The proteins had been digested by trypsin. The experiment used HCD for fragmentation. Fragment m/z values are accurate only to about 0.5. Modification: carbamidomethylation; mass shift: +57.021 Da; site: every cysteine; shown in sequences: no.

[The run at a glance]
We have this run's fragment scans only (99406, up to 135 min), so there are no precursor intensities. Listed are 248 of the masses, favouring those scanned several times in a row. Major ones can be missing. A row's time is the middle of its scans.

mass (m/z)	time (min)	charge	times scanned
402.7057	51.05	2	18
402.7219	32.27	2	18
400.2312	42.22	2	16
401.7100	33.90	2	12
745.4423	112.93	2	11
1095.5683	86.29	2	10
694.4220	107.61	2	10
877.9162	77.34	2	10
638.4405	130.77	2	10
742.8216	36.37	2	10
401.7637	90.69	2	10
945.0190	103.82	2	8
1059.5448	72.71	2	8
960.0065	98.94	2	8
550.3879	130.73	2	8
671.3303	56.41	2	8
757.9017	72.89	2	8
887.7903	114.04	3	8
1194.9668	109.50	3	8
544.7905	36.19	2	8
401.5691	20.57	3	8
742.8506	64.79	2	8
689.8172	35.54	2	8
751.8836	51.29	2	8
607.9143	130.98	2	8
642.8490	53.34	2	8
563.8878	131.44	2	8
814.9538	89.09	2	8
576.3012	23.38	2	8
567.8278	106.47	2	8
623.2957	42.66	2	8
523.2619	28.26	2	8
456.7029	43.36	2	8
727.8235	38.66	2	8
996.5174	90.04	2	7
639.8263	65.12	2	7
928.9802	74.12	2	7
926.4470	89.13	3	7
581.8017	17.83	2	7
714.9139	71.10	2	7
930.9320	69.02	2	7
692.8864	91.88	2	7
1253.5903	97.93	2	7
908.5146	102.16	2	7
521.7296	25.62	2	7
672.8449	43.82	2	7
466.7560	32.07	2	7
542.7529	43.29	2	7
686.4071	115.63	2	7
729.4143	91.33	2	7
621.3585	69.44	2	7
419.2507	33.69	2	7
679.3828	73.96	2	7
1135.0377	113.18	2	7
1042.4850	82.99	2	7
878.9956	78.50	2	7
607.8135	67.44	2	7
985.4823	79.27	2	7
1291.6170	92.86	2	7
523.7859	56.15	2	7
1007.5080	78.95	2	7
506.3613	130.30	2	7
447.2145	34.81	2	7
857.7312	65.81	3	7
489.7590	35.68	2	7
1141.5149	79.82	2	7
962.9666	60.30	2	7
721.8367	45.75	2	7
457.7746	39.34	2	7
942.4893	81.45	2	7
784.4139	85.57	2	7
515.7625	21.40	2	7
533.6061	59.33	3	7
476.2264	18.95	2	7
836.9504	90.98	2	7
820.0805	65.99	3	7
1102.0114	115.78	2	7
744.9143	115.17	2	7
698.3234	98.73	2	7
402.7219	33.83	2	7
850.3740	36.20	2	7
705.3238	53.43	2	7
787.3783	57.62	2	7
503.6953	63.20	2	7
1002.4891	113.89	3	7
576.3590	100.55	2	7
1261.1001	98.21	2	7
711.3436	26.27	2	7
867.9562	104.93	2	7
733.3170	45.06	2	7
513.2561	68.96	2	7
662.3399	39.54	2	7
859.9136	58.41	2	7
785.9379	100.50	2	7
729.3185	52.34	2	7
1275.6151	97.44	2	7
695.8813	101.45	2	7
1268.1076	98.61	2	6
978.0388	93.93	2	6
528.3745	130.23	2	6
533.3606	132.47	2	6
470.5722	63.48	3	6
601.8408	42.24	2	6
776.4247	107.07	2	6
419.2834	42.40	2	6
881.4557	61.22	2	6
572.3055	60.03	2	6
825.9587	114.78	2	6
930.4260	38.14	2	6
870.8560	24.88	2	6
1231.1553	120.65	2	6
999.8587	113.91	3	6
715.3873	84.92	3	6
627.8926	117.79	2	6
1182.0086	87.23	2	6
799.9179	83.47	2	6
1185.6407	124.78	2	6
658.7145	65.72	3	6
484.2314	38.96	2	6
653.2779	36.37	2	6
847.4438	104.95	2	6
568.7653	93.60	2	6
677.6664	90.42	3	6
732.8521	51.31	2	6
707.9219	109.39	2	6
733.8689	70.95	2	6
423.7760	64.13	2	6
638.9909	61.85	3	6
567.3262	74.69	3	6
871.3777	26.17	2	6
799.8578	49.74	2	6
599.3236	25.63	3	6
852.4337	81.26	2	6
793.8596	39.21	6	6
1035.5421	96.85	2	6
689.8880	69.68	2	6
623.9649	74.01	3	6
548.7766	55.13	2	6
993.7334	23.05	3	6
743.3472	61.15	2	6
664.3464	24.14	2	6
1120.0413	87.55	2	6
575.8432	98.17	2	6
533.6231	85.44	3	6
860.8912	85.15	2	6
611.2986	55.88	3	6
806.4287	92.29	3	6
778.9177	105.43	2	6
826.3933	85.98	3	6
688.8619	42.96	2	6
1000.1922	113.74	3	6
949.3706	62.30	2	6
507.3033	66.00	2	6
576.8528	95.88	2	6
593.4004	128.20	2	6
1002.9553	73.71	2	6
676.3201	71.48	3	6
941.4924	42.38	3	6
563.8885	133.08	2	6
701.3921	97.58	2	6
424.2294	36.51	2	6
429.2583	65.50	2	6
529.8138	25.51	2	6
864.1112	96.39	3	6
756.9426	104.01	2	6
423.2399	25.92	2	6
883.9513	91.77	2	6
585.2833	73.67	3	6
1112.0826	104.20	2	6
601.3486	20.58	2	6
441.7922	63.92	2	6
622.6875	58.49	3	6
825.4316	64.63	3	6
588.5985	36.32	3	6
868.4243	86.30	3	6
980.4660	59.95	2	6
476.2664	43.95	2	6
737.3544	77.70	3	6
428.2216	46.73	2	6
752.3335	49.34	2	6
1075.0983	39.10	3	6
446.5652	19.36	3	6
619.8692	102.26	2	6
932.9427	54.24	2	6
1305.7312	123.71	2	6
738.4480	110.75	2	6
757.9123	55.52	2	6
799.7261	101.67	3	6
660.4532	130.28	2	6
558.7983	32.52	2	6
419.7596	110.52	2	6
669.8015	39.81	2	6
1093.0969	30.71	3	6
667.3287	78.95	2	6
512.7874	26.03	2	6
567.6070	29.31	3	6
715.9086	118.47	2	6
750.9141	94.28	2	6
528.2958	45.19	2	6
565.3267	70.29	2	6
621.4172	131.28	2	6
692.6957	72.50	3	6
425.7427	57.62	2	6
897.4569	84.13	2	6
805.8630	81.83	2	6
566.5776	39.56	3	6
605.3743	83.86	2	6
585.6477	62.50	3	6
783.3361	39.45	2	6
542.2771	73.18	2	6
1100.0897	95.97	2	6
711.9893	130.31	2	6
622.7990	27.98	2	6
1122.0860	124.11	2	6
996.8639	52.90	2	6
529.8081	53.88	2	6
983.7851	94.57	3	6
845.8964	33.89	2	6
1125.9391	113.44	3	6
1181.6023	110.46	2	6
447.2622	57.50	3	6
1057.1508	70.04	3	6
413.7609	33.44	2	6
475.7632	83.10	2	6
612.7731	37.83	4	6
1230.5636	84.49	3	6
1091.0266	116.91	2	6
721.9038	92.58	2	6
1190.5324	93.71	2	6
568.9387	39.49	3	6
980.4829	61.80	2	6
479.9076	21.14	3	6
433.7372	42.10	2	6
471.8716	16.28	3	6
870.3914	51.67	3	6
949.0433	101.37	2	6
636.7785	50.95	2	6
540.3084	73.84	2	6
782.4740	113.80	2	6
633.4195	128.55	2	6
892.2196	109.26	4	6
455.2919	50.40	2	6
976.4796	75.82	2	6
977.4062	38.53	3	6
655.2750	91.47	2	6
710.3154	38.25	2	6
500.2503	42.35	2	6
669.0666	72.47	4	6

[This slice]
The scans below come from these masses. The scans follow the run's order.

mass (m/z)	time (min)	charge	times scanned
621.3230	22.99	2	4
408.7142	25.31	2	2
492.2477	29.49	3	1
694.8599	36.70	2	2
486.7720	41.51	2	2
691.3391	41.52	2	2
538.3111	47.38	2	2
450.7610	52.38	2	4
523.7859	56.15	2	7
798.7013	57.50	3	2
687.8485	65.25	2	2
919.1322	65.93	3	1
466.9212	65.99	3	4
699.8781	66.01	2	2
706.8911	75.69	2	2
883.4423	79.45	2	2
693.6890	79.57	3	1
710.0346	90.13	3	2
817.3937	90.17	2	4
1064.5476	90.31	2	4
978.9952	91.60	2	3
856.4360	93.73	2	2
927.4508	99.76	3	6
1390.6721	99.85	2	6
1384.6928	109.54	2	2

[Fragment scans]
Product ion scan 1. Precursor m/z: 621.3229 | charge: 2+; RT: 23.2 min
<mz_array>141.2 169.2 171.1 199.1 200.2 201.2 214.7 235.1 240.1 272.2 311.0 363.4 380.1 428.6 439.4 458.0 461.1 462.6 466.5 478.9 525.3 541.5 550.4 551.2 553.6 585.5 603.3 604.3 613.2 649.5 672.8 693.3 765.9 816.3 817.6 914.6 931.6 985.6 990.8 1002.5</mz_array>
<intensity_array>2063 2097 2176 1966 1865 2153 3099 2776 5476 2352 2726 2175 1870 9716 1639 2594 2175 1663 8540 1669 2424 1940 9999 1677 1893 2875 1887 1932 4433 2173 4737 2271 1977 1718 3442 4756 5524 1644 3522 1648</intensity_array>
Peaks accounted for: 272.2 -> y2 +PR, 428.6 -> y3 +R, 931.6 -> y8, 466.5 -> y8++, 1002.5 -> y9 +A, 550.4 -> y10++ +P, 240.1 -> b3 +AAP, 311.0 -> b4 +A, 985.6 -> y9-NH3, 541.5 -> y10-H2O++, 613.2 -> parent-NH3++
Shortlist:
1. AAPAPAYGDRPR: firm, 99%

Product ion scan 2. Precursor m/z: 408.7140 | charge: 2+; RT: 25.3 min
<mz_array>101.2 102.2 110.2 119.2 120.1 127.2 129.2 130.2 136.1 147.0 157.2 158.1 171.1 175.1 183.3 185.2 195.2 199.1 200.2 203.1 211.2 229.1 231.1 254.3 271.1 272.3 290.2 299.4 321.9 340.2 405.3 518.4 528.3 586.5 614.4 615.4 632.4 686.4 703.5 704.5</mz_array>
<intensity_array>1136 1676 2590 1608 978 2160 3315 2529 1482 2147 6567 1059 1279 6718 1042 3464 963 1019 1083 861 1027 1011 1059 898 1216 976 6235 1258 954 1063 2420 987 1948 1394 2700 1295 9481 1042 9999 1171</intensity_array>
Peaks accounted for: 175.1 -> y1 +R, 290.2 -> y2 +D, 405.3 -> y3 +D, 518.4 -> y4 +I, 632.4 -> y5 +N, 703.5 -> y6 +A, 185.2 -> b2 +IA, 299.4 -> b3 +N, 686.4 -> y6-NH3, 157.2 -> a2, 614.4 -> y5-H2O or a6, 704.5 -> y6 isotope
Shortlist:
1. IANIDDR: firm, 99%

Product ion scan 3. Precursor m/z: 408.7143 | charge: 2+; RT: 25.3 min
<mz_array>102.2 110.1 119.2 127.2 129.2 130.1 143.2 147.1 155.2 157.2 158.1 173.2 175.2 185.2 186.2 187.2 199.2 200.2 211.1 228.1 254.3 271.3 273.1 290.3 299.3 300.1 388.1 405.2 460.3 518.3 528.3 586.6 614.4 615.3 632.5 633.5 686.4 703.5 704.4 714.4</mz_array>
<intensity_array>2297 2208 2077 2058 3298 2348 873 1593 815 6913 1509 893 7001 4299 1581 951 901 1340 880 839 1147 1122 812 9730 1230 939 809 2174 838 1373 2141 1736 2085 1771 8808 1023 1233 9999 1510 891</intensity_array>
Same precursor as scan 2 and at about the same time. The peaks in common include scan 2's b2, b3, y1, y2, y3, y4, y5 and y6.
Peaks accounted for: 175.2 -> y1 +R, 290.3 -> y2 +D, 405.2 -> y3 +D, 518.3 -> y4 +I, 632.5 -> y5 +N, 703.5 -> y6 +A, 185.2 -> b2 +IA, 299.3 -> b3 +N, 686.4 -> y6-NH3, 157.2 -> a2, 271.3 -> a3, 614.4 -> y5-H2O or a6, 633.5 -> y5 isotope, 704.4 -> y6 isotope
Shortlist:
1. IANIDDR: firm, 99%

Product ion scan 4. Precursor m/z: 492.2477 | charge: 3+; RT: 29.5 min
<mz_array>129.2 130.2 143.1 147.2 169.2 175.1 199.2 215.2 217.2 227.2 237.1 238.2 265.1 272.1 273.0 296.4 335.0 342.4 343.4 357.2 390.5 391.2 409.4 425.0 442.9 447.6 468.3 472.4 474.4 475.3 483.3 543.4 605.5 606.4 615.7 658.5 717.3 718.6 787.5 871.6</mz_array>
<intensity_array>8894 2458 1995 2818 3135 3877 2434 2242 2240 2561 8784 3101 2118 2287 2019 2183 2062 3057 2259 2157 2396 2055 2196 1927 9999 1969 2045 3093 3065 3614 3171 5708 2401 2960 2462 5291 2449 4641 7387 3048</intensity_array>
Peaks accounted for: 147.2 -> y1 +K, 199.2 -> y3++ +HL, 468.3 -> y4 +A, 871.6 -> y8, 129.2 -> y1-H2O, 606.4 -> y11-H2O++, 615.7 -> y11++ or y5
Shortlist:
1. GSTDDKGQAFAHLK: good, 90%

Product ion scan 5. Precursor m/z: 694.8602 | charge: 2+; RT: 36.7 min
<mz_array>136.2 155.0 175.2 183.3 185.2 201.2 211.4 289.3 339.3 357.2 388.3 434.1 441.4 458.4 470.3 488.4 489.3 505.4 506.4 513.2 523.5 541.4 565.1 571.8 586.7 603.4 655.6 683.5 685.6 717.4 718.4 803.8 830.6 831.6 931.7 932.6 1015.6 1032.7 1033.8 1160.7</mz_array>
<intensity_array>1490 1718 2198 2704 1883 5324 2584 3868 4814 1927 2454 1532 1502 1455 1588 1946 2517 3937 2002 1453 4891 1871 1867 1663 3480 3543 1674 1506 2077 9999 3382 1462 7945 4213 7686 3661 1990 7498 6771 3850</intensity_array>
Peaks accounted for: 175.2 -> y1 +R, 289.3 -> y2 +N, 388.3 -> y3 +V, 489.3 -> y4 +T, 603.4 -> y5 +N, 717.4 -> y6 +N, 830.6 -> y7 +I, 931.7 -> y8 +T, 1032.7 -> y9 +T, 1160.7 -> y10 +Q, 357.2 -> b3 +EVQ, 458.4 -> b4 +T, 1015.6 -> y9-NH3, 571.8 -> y10-H2O++, 339.3 -> b3-H2O, 441.4 -> b4-NH3, 541.4 -> b5-H2O, 201.2 -> a2, 718.4 -> y6 isotope, 831.6 -> y7 isotope, 932.6 -> y8 isotope
Shortlist:
1. EVQTTINNTVNR: firm, 99%

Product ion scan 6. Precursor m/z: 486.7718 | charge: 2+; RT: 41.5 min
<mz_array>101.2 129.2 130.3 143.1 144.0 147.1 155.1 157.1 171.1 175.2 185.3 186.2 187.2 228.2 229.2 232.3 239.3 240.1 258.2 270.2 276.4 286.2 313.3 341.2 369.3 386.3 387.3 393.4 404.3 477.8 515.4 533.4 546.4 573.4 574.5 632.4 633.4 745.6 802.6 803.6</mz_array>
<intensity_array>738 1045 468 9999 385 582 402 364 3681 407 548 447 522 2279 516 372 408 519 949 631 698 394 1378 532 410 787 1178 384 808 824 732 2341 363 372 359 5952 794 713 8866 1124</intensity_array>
Peaks accounted for: 147.1 -> y1 +K, 276.4 -> y2 +E, 404.3 -> y3 +Q, 533.4 -> y4 +E, 632.4 -> y5 +V, 745.6 -> y6 +L, 802.6 -> y7 +G, 171.1 -> b2 +GL, 228.2 -> b3 +G, 341.2 -> b4 +L, 129.2 -> y1-H2O, 386.3 -> y3-H2O, 387.3 -> y3-NH3, 515.4 -> y4-H2O, 143.1 -> a2, 313.3 -> a4, 258.2 -> y2-H2O or y4-H2O++, 477.8 -> parent-H2O++, 633.4 -> y5 isotope, 803.6 -> y7 isotope
Shortlist:
1. GLGLVEQEK: firm, 99%

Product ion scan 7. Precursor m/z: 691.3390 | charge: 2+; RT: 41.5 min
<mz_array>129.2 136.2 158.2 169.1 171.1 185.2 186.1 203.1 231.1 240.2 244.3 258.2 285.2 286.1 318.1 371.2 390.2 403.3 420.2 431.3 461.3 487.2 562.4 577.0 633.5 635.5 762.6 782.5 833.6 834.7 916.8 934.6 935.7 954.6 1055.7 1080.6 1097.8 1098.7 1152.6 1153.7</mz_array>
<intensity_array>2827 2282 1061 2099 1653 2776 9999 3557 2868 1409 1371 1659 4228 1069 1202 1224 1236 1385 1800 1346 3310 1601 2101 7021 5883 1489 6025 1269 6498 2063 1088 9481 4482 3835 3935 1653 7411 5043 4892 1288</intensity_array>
Peaks accounted for: 390.2 -> y4, 461.3 -> y5 +A, 562.4 -> y6 +T, 633.5 -> y7 +A, 762.6 -> y8 +E, 833.6 -> y9 +A, 934.6 -> y10 +T, 1097.8 -> y11 +Y, 186.1 -> b2 +AN, 285.2 -> b3 +V, 1080.6 -> y11-NH3, 169.1 -> b2-NH3, 431.3 -> b4-NH3, 420.2 -> a4, 158.2 -> a2 or y1-NH3, 136.2 -> immonium Y, 834.7 -> y9 isotope, 935.7 -> y10 isotope, 1098.7 -> y11 isotope
Shortlist:
1. ANVYTAEATATGGR: firm, 99%

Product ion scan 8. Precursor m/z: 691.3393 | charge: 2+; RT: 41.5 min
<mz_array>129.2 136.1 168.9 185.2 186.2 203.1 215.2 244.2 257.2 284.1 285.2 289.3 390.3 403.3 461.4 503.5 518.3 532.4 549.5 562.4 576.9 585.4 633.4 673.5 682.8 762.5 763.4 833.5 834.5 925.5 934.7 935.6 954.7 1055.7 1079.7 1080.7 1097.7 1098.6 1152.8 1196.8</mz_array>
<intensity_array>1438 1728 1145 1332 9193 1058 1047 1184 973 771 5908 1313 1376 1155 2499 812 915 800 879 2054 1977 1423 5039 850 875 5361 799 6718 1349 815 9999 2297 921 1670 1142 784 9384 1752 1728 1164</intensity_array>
The same precursor as scan 7 and at about the same time. Recurring here: scan 7's y4, y5, y6, y7, y8, y9, y10 and y11.
Peaks accounted for: 289.3 -> y3 +GGR, 390.3 -> y4 +T, 461.4 -> y5 +A, 562.4 -> y6 +T, 633.4 -> y7 +A, 762.5 -> y8 +E, 833.5 -> y9 +A, 934.7 -> y10 +T, 1097.7 -> y11 +Y, 1196.8 -> y12 +V, 186.2 -> b2 +AN, 285.2 -> b3 +V, 215.2 -> y2-NH3, 1079.7 -> y11-H2O, 532.4 -> b5-NH3, 257.2 -> a3, 549.5 -> b5 or y11++, 136.1 -> immonium Y, 763.4 -> y8 isotope, 834.5 -> y9 isotope, 935.6 -> y10 isotope, 1098.6 -> y11 isotope
Shortlist:
1. ANVYTAEATATGGR: firm, 99%

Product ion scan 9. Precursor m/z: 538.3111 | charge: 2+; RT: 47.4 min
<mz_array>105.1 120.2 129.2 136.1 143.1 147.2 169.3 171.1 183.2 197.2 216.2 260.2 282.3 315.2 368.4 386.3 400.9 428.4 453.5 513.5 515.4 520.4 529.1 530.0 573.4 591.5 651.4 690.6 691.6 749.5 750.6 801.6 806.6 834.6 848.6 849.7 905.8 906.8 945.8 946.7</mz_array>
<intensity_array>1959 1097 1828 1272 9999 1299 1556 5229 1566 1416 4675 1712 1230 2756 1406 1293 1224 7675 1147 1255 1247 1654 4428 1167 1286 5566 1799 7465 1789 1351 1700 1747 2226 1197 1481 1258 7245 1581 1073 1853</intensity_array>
Peaks accounted for: 147.2 -> y1 +K, 260.2 -> y2 +L, 428.4 -> y4 +PA, 591.5 -> y5 +Y, 690.6 -> y6 +V, 905.8 -> y8 +SQ, 453.5 -> y8++, 171.1 -> b2 +AV, 386.3 -> b4 +SQ, 129.2 -> y1-H2O, 801.6 -> y7-NH3, 368.4 -> b4-H2O, 143.1 -> a2, 529.1 -> parent-H2O++, 136.1 -> immonium Y, 691.6 -> y6 isotope, 906.8 -> y8 isotope
Shortlist:
1. AVSQVYPALK: firm, 99%

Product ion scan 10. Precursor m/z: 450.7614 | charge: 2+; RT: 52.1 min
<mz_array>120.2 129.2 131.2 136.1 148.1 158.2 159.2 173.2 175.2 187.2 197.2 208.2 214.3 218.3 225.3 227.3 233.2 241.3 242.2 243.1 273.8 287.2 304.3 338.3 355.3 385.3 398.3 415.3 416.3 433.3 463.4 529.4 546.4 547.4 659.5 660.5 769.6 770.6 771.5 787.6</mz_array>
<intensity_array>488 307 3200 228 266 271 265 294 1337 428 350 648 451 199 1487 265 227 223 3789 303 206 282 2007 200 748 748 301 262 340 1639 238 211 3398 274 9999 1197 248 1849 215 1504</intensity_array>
Peaks accounted for: 175.2 -> y1 +R, 304.3 -> y2 +E, 433.3 -> y3 +E, 546.4 -> y4 +L, 273.8 -> y4++, 659.5 -> y5 +L, 787.6 -> y6 +Q, 242.2 -> b2 +LQ, 355.3 -> b3 +L, 158.2 -> y1-NH3, 287.2 -> y2-NH3, 415.3 -> y3-H2O, 416.3 -> y3-NH3, 529.4 -> y4-NH3, 769.6 -> y6-H2O, 770.6 -> y6-NH3, 225.3 -> b2-NH3, 338.3 -> b3-NH3, 214.3 -> a2, 547.4 -> y4 isotope, 660.5 -> y5 isotope, 771.5 -> y6-NH3 isotope
Shortlist:
1. LQLLEER: good, 95%

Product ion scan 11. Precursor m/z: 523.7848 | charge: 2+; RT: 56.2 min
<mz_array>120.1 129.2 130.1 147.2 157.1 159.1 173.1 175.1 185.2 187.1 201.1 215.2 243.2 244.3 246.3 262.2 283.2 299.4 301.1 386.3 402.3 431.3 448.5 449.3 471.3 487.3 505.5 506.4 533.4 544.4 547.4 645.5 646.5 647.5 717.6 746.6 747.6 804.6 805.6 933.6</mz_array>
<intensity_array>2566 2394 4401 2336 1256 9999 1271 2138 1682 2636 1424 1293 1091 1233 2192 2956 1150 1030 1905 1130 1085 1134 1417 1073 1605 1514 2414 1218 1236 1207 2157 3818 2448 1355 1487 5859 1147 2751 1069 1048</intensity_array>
Peaks accounted for: 147.2 -> y1 +K, 246.3 -> y2 +V, 431.3 -> y4 +NA, 544.4 -> y5 +L, 645.5 -> y6 +T, 746.6 -> y7 +T, 301.1 -> b3 +GGW, 402.3 -> b4 +T, 129.2 -> y1-H2O, 130.1 -> y1-NH3, 299.4 -> y3-H2O, 283.2 -> b3-H2O, 159.1 -> immonium W, 747.6 -> y7 isotope
Shortlist:
1. GGWTTLNAVK: firm, 99%

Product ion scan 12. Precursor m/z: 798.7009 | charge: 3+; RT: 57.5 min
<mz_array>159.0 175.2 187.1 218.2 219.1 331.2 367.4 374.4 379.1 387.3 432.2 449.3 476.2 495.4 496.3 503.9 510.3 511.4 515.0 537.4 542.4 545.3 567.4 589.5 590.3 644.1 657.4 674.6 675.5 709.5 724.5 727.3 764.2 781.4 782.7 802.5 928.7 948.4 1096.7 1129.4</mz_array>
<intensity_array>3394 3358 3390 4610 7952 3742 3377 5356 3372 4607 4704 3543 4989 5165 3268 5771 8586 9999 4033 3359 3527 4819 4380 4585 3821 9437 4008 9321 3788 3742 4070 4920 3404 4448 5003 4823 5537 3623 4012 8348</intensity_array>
Peaks accounted for: 511.4 -> b11++
Shortlist:
1. GM(+15.99)GSLGAMDQGSADRYFQGGSRK as its M+2 isotope: speculative, 25%
2. NMQGSSGGEVTVEMNAAPGTDLTK: speculative, 5%
3. something unlisted: fair, 70%
More than one peptide fits the precursor and some of the fragments.

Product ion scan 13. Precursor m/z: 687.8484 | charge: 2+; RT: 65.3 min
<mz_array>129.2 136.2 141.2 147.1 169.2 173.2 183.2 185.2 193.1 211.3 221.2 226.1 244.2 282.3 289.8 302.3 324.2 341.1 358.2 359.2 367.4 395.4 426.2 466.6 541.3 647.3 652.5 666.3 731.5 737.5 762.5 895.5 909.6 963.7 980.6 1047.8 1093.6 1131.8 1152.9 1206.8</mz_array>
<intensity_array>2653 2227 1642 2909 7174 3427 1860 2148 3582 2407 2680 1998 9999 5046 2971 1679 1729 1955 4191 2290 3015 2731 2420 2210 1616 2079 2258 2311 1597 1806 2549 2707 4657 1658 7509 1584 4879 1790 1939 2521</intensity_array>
Peaks accounted for: 147.1 -> y1 +K, 244.2 -> y2 +P, 647.3 -> y6, 324.2 -> y6++, 762.5 -> y7 +D, 909.6 -> y8 +F, 980.6 -> y9 +A, 1093.6 -> y10 +L, 1206.8 -> y11 +L, 652.5 -> y12++ +P, 169.2 -> b2 +AP, 282.3 -> b3 +L, 395.4 -> b4 +L, 466.6 -> b5 +A, 1131.8 -> b11, 129.2 -> y1-H2O, 226.1 -> y2-H2O, 341.1 -> y3-H2O, 141.2 -> a2, 367.4 -> a4
Shortlist:
1. APLLAFDSSNDPK: firm, 99%

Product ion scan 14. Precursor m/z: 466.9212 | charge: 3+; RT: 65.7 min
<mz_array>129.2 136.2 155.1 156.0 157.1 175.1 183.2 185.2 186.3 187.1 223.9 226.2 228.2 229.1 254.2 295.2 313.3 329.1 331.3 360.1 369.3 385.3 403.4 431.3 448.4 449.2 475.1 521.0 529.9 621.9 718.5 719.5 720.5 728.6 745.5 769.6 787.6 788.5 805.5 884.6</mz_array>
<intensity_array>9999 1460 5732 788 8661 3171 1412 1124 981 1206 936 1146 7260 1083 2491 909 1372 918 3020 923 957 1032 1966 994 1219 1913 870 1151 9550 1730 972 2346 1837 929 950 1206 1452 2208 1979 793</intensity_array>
Peaks accounted for: 175.1 -> y1 +R, 331.3 -> y2 +R, 223.9 -> y3++ +D, 805.5 -> y6 +PFD, 403.4 -> y6++, 529.9 -> y9++ +PGV, 621.9 -> y11++ +AL, 157.1 -> b2 +GV, 228.2 -> b3 +A, 129.2 -> a2, 313.3 -> y2-H2O or a4
Shortlist:
1. GVALPGVPFDDRR: firm, 99%

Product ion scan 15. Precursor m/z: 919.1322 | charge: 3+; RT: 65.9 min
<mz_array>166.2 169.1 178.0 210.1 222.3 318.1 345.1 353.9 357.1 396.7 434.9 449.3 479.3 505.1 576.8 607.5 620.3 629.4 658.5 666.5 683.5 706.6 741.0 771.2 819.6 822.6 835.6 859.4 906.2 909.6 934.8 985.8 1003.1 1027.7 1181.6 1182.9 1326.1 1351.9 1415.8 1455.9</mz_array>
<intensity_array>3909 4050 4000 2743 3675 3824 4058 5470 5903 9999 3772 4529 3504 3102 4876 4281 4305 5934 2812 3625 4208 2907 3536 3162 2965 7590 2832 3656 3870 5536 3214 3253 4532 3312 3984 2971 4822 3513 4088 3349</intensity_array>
Peaks accounted for: no assignments
Shortlist: unidentified

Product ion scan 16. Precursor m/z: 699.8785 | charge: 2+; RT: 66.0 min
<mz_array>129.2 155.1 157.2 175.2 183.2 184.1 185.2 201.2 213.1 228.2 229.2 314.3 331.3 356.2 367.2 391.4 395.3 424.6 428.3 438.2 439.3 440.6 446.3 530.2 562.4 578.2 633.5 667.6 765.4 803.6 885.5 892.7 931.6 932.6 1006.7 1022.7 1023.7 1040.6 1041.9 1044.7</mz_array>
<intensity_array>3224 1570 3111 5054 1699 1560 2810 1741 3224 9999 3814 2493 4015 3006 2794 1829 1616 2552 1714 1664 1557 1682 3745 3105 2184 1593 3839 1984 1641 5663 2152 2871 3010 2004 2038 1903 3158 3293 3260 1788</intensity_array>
Same neutral mass as scan 14, at another charge and at about the same time. Recurring here: that scan's b2, b3, y1, y2 and y9++.
Peaks accounted for: 175.2 -> y1 +R, 331.3 -> y2 +R, 446.3 -> y3 +D, 530.2 -> y9++, 157.2 -> b2 +GV, 228.2 -> b3 +A, 438.2 -> b5 +LP, 428.3 -> y3-H2O, 129.2 -> a2
Shortlist:
1. GVALPGVPFDDRR: firm, 99%

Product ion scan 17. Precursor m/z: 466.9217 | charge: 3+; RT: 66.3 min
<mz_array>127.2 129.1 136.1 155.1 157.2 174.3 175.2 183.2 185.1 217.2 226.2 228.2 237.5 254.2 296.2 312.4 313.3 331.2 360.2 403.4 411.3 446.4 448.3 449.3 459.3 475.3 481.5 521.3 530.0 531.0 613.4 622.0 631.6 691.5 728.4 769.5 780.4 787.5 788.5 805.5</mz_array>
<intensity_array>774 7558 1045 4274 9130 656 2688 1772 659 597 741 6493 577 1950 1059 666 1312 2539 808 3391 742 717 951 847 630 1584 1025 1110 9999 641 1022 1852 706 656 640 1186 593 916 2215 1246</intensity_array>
Same neutral mass as scan 16, at another charge and at about the same time. Shared peaks include scan 16's b2, b3, y1, y2, y3 and y9++.
Peaks accounted for: 175.2 -> y1 +R, 331.2 -> y2 +R, 446.4 -> y3 +D, 805.5 -> y6 +PFD, 403.4 -> y6++, 481.5 -> y8++ +GV, 530.0 -> y9++ +P, 622.0 -> y11++ +AL, 448.3 -> y12+++ +V, 157.2 -> b2 +GV, 228.2 -> b3 +A, 691.5 -> b8, 787.5 -> y6-H2O, 788.5 -> y6-NH3, 129.1 -> a2, 313.3 -> y2-H2O or a4
Shortlist:
1. GVALPGVPFDDRR: firm, 99%

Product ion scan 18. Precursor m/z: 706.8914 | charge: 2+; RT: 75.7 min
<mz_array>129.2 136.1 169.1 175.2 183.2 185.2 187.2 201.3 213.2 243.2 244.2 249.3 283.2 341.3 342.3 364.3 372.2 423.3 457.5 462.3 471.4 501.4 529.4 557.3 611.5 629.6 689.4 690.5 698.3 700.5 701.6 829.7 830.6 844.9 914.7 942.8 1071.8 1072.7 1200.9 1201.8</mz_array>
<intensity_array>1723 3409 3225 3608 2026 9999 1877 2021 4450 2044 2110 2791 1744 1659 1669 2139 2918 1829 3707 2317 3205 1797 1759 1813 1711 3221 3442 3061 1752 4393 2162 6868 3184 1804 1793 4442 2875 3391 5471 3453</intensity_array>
Peaks accounted for: 175.2 -> y1 +R, 501.4 -> y4 +NVL, 629.6 -> y5 +Q, 700.5 -> y6 +A, 829.7 -> y7 +E, 942.8 -> y8 +L, 1071.8 -> y9 +E, 1200.9 -> y10 +E, 213.2 -> b2 +VL, 342.3 -> b3 +E, 471.4 -> b4 +E, 611.5 -> y5-H2O, 185.2 -> a2, 698.3 -> parent-H2O++, 701.6 -> y6 isotope, 830.6 -> y7 isotope, 1201.8 -> y10 isotope
Shortlist:
1. VLEELEAQNVLR: firm, 99%

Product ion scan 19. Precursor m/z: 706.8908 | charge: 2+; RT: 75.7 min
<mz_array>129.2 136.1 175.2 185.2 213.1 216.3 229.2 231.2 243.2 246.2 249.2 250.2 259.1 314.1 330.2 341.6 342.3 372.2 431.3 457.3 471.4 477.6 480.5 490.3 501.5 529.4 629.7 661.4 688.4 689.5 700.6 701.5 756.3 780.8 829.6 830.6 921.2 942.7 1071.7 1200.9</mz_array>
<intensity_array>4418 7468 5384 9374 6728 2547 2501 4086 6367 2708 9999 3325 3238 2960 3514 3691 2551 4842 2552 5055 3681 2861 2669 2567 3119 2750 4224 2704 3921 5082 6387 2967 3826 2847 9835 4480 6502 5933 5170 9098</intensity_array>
The same precursor as scan 18 and at about the same time. Recurring here: that scan's y1, y4, y5, y6, y7, y8, y9 and y10.
Peaks accounted for: 175.2 -> y1 +R, 501.5 -> y4 +NVL, 629.7 -> y5 +Q, 700.6 -> y6 +A, 829.6 -> y7 +E, 942.7 -> y8 +L, 1071.7 -> y9 +E, 1200.9 -> y10 +E, 213.1 -> b2 +VL, 342.3 -> b3 +E, 471.4 -> b4 +E, 185.2 -> a2, 314.1 -> a3, 701.5 -> y6 isotope, 830.6 -> y7 isotope
Shortlist:
1. VLEELEAQNVLR: firm, 99%

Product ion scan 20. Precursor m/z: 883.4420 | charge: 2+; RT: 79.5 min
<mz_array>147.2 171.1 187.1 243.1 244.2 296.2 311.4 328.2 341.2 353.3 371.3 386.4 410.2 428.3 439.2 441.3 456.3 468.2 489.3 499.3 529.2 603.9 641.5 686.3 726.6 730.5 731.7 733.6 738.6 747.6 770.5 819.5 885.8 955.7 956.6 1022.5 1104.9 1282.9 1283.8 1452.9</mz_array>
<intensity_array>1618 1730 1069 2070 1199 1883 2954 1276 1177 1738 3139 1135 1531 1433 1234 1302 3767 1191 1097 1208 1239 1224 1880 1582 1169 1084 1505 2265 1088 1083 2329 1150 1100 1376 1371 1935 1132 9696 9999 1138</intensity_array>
Peaks accounted for: 147.2 -> y1 +K, 386.4 -> y4 +AAP, 686.3 -> y6 +WN, 955.7 -> y9 +APT, 1282.9 -> y12 +PDD, 1452.9 -> y14 +GL, 243.1 -> b2 +EL, 371.3 -> b4 +AG, 770.5 -> y7-NH3, 296.2 -> b3-H2O, 353.3 -> b4-H2O, 456.3 -> a5
Shortlist:
1. ELAGLPDDAPTWNAAPK: firm, 99%

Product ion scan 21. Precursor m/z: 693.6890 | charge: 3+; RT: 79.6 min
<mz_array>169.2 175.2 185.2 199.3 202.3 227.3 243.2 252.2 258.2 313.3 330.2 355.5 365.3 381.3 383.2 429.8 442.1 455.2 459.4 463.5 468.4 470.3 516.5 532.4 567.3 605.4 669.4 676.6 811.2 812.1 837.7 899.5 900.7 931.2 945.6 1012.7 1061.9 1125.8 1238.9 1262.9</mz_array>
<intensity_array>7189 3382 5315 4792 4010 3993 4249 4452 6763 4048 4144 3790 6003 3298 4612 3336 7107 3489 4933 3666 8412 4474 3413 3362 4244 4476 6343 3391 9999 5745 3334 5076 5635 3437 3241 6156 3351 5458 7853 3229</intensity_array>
Peaks accounted for: 175.2 -> y1 +R, 532.4 -> y4 +PM(+15.99)L, 669.4 -> y5 +H, 899.5 -> y7 +DD, 1012.7 -> y8 +I, 1125.8 -> y9 +L, 1238.9 -> y10 +L, 676.6 -> y11++ +I, 811.2 -> y14++ +PAT, 202.3 -> b2 +SN, 330.2 -> b3 +Q, 459.4 -> b4 +E
Shortlist:
1. SNQEPATILLIDDHPM(+15.99)LR: firm, 99%

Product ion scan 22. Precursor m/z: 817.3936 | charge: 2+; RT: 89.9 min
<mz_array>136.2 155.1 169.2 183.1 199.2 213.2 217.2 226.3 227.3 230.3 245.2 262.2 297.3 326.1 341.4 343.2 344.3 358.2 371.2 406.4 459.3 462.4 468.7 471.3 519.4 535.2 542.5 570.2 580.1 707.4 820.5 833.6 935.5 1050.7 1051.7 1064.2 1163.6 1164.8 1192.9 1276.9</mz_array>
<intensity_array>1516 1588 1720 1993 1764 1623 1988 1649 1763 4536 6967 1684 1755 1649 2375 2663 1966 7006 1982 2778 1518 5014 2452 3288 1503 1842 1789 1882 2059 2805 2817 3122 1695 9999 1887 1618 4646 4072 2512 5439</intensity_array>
Peaks accounted for: 262.2 -> y2 +DK, 406.4 -> y4 +SG, 535.2 -> y5 +E, 707.4 -> y7 +TA, 820.5 -> y8 +L, 935.5 -> y9 +D, 1050.7 -> y10 +D, 1163.6 -> y11 +I, 1276.9 -> y12 +L, 245.2 -> b2 +DE, 358.2 -> b3 +I, 471.3 -> b4 +L, 227.3 -> b2-H2O, 217.2 -> a2, 1051.7 -> y10 isotope, 1164.8 -> y11 isotope
Shortlist:
1. DEILIDDLTAESGDK: firm, 99%

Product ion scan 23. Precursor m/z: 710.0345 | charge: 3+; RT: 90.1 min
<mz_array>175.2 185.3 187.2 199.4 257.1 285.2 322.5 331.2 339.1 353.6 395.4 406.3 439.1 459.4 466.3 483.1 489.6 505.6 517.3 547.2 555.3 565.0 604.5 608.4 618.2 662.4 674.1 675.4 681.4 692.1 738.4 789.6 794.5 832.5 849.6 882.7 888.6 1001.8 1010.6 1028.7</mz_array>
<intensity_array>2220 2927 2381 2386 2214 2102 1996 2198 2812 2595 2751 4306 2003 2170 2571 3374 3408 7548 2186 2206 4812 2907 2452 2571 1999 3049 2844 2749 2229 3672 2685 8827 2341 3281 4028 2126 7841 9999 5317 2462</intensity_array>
Peaks accounted for: 175.2 -> y3++ +SDK, 406.3 -> y4 +G, 505.6 -> y5 +V, 604.5 -> y6 +V, 789.6 -> y8 +NA, 395.4 -> y8++, 888.6 -> y9 +V, 1001.8 -> y10 +I, 1028.7 -> b11, 608.4 -> b7-H2O, 738.4 -> b8-NH3, 555.3 -> b12-H2O++
Shortlist:
1. QIAANAGEEGSVIVNAVVGSDK: good, 90%

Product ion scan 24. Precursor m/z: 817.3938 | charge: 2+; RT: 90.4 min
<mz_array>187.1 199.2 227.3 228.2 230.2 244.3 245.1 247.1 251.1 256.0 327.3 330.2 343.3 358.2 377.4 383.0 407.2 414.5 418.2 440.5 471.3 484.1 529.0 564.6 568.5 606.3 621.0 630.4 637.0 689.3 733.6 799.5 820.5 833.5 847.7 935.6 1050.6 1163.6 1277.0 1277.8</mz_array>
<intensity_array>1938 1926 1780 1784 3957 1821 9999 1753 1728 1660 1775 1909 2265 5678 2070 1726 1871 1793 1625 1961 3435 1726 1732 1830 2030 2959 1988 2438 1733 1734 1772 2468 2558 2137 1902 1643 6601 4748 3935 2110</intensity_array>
The same precursor as scan 22. The peaks in common include scan 22's b2, b3, b4, y8, y9, y10 and y11.
Peaks accounted for: 606.3 -> y6, 820.5 -> y8 +LT, 935.6 -> y9 +D, 1050.6 -> y10 +D, 1163.6 -> y11 +I, 245.1 -> b2 +DE, 358.2 -> b3 +I, 471.3 -> b4 +L, 244.3 -> y2-H2O, 689.3 -> y7-H2O, 228.2 -> b2-NH3, 330.2 -> a3
Shortlist:
1. DEILIDDLTAESGDK: firm, 99%

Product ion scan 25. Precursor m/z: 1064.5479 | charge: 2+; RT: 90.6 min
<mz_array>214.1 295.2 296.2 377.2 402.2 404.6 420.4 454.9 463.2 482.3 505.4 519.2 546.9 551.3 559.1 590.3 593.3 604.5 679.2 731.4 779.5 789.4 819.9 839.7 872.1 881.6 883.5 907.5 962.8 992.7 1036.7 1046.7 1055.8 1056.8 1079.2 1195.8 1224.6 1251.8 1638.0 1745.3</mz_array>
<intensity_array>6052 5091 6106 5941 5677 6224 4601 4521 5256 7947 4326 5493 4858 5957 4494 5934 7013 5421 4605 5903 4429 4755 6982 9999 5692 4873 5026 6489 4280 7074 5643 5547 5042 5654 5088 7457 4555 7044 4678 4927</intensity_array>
The same neutral mass as scan 23, in a different charge state and at about the same time. Recurring here: that scan's y5, y6 and y8.
Peaks accounted for: 505.4 -> y5, 604.5 -> y6 +V, 789.4 -> y8 +NA, 295.2 -> b3-H2O, 296.2 -> b3-NH3, 214.1 -> a2, 551.3 -> b6-H2O or y11++, 1055.8 -> parent-H2O++
Shortlist:
1. QIAANAGEEGSVIVNAVVGSDK: tentative, 60%
2. something unlisted: tentative, 40%

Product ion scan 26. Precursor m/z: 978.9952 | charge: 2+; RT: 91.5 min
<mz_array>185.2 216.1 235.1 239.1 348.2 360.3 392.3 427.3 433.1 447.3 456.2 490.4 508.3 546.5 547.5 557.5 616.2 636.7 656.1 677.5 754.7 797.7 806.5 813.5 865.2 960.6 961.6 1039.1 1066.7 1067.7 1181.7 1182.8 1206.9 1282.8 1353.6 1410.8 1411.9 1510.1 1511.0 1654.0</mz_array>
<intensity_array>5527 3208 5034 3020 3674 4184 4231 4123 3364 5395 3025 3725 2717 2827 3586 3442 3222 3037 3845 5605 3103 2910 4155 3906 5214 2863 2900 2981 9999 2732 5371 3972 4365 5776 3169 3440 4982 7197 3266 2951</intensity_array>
Peaks accounted for: 1206.9 -> y12, 1353.6 -> y13 +F, 677.5 -> y13++, 185.2 -> b2 +AI, 456.2 -> b5 +TGI, 427.3 -> y4-H2O
Shortlist:
1. AITGIFFGSDTGNTENIAK as its M+1 isotope: speculative, 25%
2. something unlisted: fair, 75%

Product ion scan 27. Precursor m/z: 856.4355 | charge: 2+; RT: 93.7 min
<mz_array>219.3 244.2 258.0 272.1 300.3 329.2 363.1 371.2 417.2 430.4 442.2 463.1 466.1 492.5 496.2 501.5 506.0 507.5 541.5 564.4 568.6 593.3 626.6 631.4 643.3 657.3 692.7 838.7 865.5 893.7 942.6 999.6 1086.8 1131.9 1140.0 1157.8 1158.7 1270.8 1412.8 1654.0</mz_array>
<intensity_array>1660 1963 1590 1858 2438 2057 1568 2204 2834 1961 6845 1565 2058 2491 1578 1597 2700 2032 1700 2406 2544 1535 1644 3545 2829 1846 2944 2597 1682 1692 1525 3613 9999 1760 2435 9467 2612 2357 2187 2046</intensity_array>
Peaks accounted for: 564.4 -> y4, 692.7 -> y5 +Q, 942.6 -> y7 +SY, 999.6 -> y8 +G, 1086.8 -> y9 +S, 1157.8 -> y10 +A, 1270.8 -> y11 +L, 1412.8 -> y13 +AA, 300.3 -> b3 +ALD, 371.2 -> b4 +A, 442.2 -> b5 +A, 626.6 -> b7 +LA, 838.7 -> y6-NH3, 272.1 -> a3, 1158.7 -> y10 isotope
Shortlist:
1. ALDAALASGSYQEFLR: firm, 99%

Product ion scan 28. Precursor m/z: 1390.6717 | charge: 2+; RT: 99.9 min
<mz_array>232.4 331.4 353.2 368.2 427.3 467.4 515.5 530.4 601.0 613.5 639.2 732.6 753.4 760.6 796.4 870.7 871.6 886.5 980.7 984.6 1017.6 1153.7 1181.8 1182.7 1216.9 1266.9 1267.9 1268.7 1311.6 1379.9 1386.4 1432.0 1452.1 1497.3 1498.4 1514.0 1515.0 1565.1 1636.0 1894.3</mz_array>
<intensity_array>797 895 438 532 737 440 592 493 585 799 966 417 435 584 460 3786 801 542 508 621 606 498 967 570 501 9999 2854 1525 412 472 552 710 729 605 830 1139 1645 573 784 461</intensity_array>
Peaks accounted for: 232.4 -> y2 +GR, 331.4 -> y3 +V, 515.5 -> y5 +AL, 870.7 -> y8 +PEE, 1266.9 -> y12, 1379.9 -> y13 +I, 1565.1 -> y15 +NA, 1636.0 -> y16 +A, 760.6 -> b7, 1017.6 -> b9 +QE, 1216.9 -> b11 +QA, 1515.0 -> b14 +NAI, 1894.3 -> b18-NH3, 732.6 -> a7, 1267.9 -> y12 isotope
Shortlist:
1. GEFPDDVQEQANAIPGEIPEEALVGR: good, 90%

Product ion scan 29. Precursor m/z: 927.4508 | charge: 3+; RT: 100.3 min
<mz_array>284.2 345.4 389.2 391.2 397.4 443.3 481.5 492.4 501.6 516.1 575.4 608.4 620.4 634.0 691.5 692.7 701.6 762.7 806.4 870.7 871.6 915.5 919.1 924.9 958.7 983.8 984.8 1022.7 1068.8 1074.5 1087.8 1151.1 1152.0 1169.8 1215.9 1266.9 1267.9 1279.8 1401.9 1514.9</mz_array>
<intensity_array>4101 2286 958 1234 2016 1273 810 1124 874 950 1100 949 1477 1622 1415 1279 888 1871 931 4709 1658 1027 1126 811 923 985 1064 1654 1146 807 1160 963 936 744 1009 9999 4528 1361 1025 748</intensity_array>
The same neutral mass as scan 28, at another charge and at about the same time. Recurring here: that scan's b14, y8 and y12.
Peaks accounted for: 870.7 -> y8, 983.8 -> y9 +I, 492.4 -> y9++, 1169.8 -> y11 +GE, 1266.9 -> y12 +P, 634.0 -> y12++, 1401.9 -> b13, 701.6 -> b13++, 1514.9 -> b14 +I, 806.4 -> b15++ +P, 871.6 -> y8 isotope, 1267.9 -> y12 isotope
Shortlist:
1. GEFPDDVQEQANAIPGEIPEEALVGR: tentative, 60%
2. something unlisted: tentative, 40%

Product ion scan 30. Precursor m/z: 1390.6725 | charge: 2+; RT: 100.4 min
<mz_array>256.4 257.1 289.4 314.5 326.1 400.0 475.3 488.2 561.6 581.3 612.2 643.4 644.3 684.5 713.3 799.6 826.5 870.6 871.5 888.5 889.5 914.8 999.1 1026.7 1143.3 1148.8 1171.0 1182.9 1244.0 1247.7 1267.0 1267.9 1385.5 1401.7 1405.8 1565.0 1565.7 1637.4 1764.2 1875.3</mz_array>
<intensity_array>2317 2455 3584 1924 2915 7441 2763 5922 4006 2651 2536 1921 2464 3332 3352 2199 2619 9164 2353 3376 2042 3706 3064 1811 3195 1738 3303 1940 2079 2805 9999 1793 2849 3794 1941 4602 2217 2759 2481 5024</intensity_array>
The same precursor as scan 28. Recurring here: scan 28's y8, y12 and y15.
Peaks accounted for: 870.6 -> y8, 1267.0 -> y12, 1565.0 -> y15 +NAI, 1764.2 -> y17 +QA, 888.5 -> b8, 1401.7 -> b13, 643.4 -> b6-H2O, 644.3 -> b6-NH3 or y6, 889.5 -> b8 isotope, 1267.9 -> y12 isotope
Shortlist:
1. GEFPDDVQEQANAIPGEIPEEALVGR: good, 90%

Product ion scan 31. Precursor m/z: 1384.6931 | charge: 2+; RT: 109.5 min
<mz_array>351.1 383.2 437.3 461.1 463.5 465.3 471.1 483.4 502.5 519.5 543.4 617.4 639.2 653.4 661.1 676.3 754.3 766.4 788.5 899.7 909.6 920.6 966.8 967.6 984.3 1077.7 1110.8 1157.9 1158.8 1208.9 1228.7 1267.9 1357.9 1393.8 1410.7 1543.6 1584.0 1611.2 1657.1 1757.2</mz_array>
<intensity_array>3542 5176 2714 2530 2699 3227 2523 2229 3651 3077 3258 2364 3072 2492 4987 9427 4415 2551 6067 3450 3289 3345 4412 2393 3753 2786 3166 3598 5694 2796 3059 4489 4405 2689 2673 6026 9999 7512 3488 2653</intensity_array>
Peaks accounted for: 1157.9 -> y11, 1228.7 -> y12 +A, 1357.9 -> y13 +E, 1584.0 -> y15 +IL, 899.7 -> b11, 1611.2 -> b18, 766.4 -> b10-H2O, 1393.8 -> b16-NH3
Shortlist:
1. LGAGDAGGNADITAILEAPSIEDAEVAAR as its M+1 isotope: tentative, 60%
2. something unlisted: tentative, 40%

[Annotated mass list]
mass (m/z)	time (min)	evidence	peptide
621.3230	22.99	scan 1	AAPAPAYGDRPR
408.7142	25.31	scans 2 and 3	IANIDDR
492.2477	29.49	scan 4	GSTDDKGQAFAHLK
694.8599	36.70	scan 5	EVQTTINNTVNR
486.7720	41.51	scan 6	GLGLVEQEK
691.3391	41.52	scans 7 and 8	ANVYTAEATATGGR
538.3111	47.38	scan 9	AVSQVYPALK
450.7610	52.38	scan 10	LQLLEER
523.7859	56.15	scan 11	GGWTTLNAVK
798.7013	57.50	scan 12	GM(+15.99)GSLGAMDQGSADRYFQGGSRK as its M+2 isotope (only a guess)
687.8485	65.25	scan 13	APLLAFDSSNDPK
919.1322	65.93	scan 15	unknown
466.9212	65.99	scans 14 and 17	GVALPGVPFDDRR
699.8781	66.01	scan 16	GVALPGVPFDDRR
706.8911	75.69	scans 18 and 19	VLEELEAQNVLR
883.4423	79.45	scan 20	ELAGLPDDAPTWNAAPK
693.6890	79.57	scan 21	SNQEPATILLIDDHPM(+15.99)LR
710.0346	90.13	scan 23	QIAANAGEEGSVIVNAVVGSDK
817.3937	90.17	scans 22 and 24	DEILIDDLTAESGDK
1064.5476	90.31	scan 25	QIAANAGEEGSVIVNAVVGSDK (uncertain)
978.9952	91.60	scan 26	AITGIFFGSDTGNTENIAK as its M+1 isotope (only a guess)
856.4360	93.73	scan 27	ALDAALASGSYQEFLR
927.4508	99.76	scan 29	GEFPDDVQEQANAIPGEIPEEALVGR (uncertain)
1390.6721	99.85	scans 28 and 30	GEFPDDVQEQANAIPGEIPEEALVGR
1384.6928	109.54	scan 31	LGAGDAGGNADITAILEAPSIEDAEVAAR as its M+1 isotope (uncertain)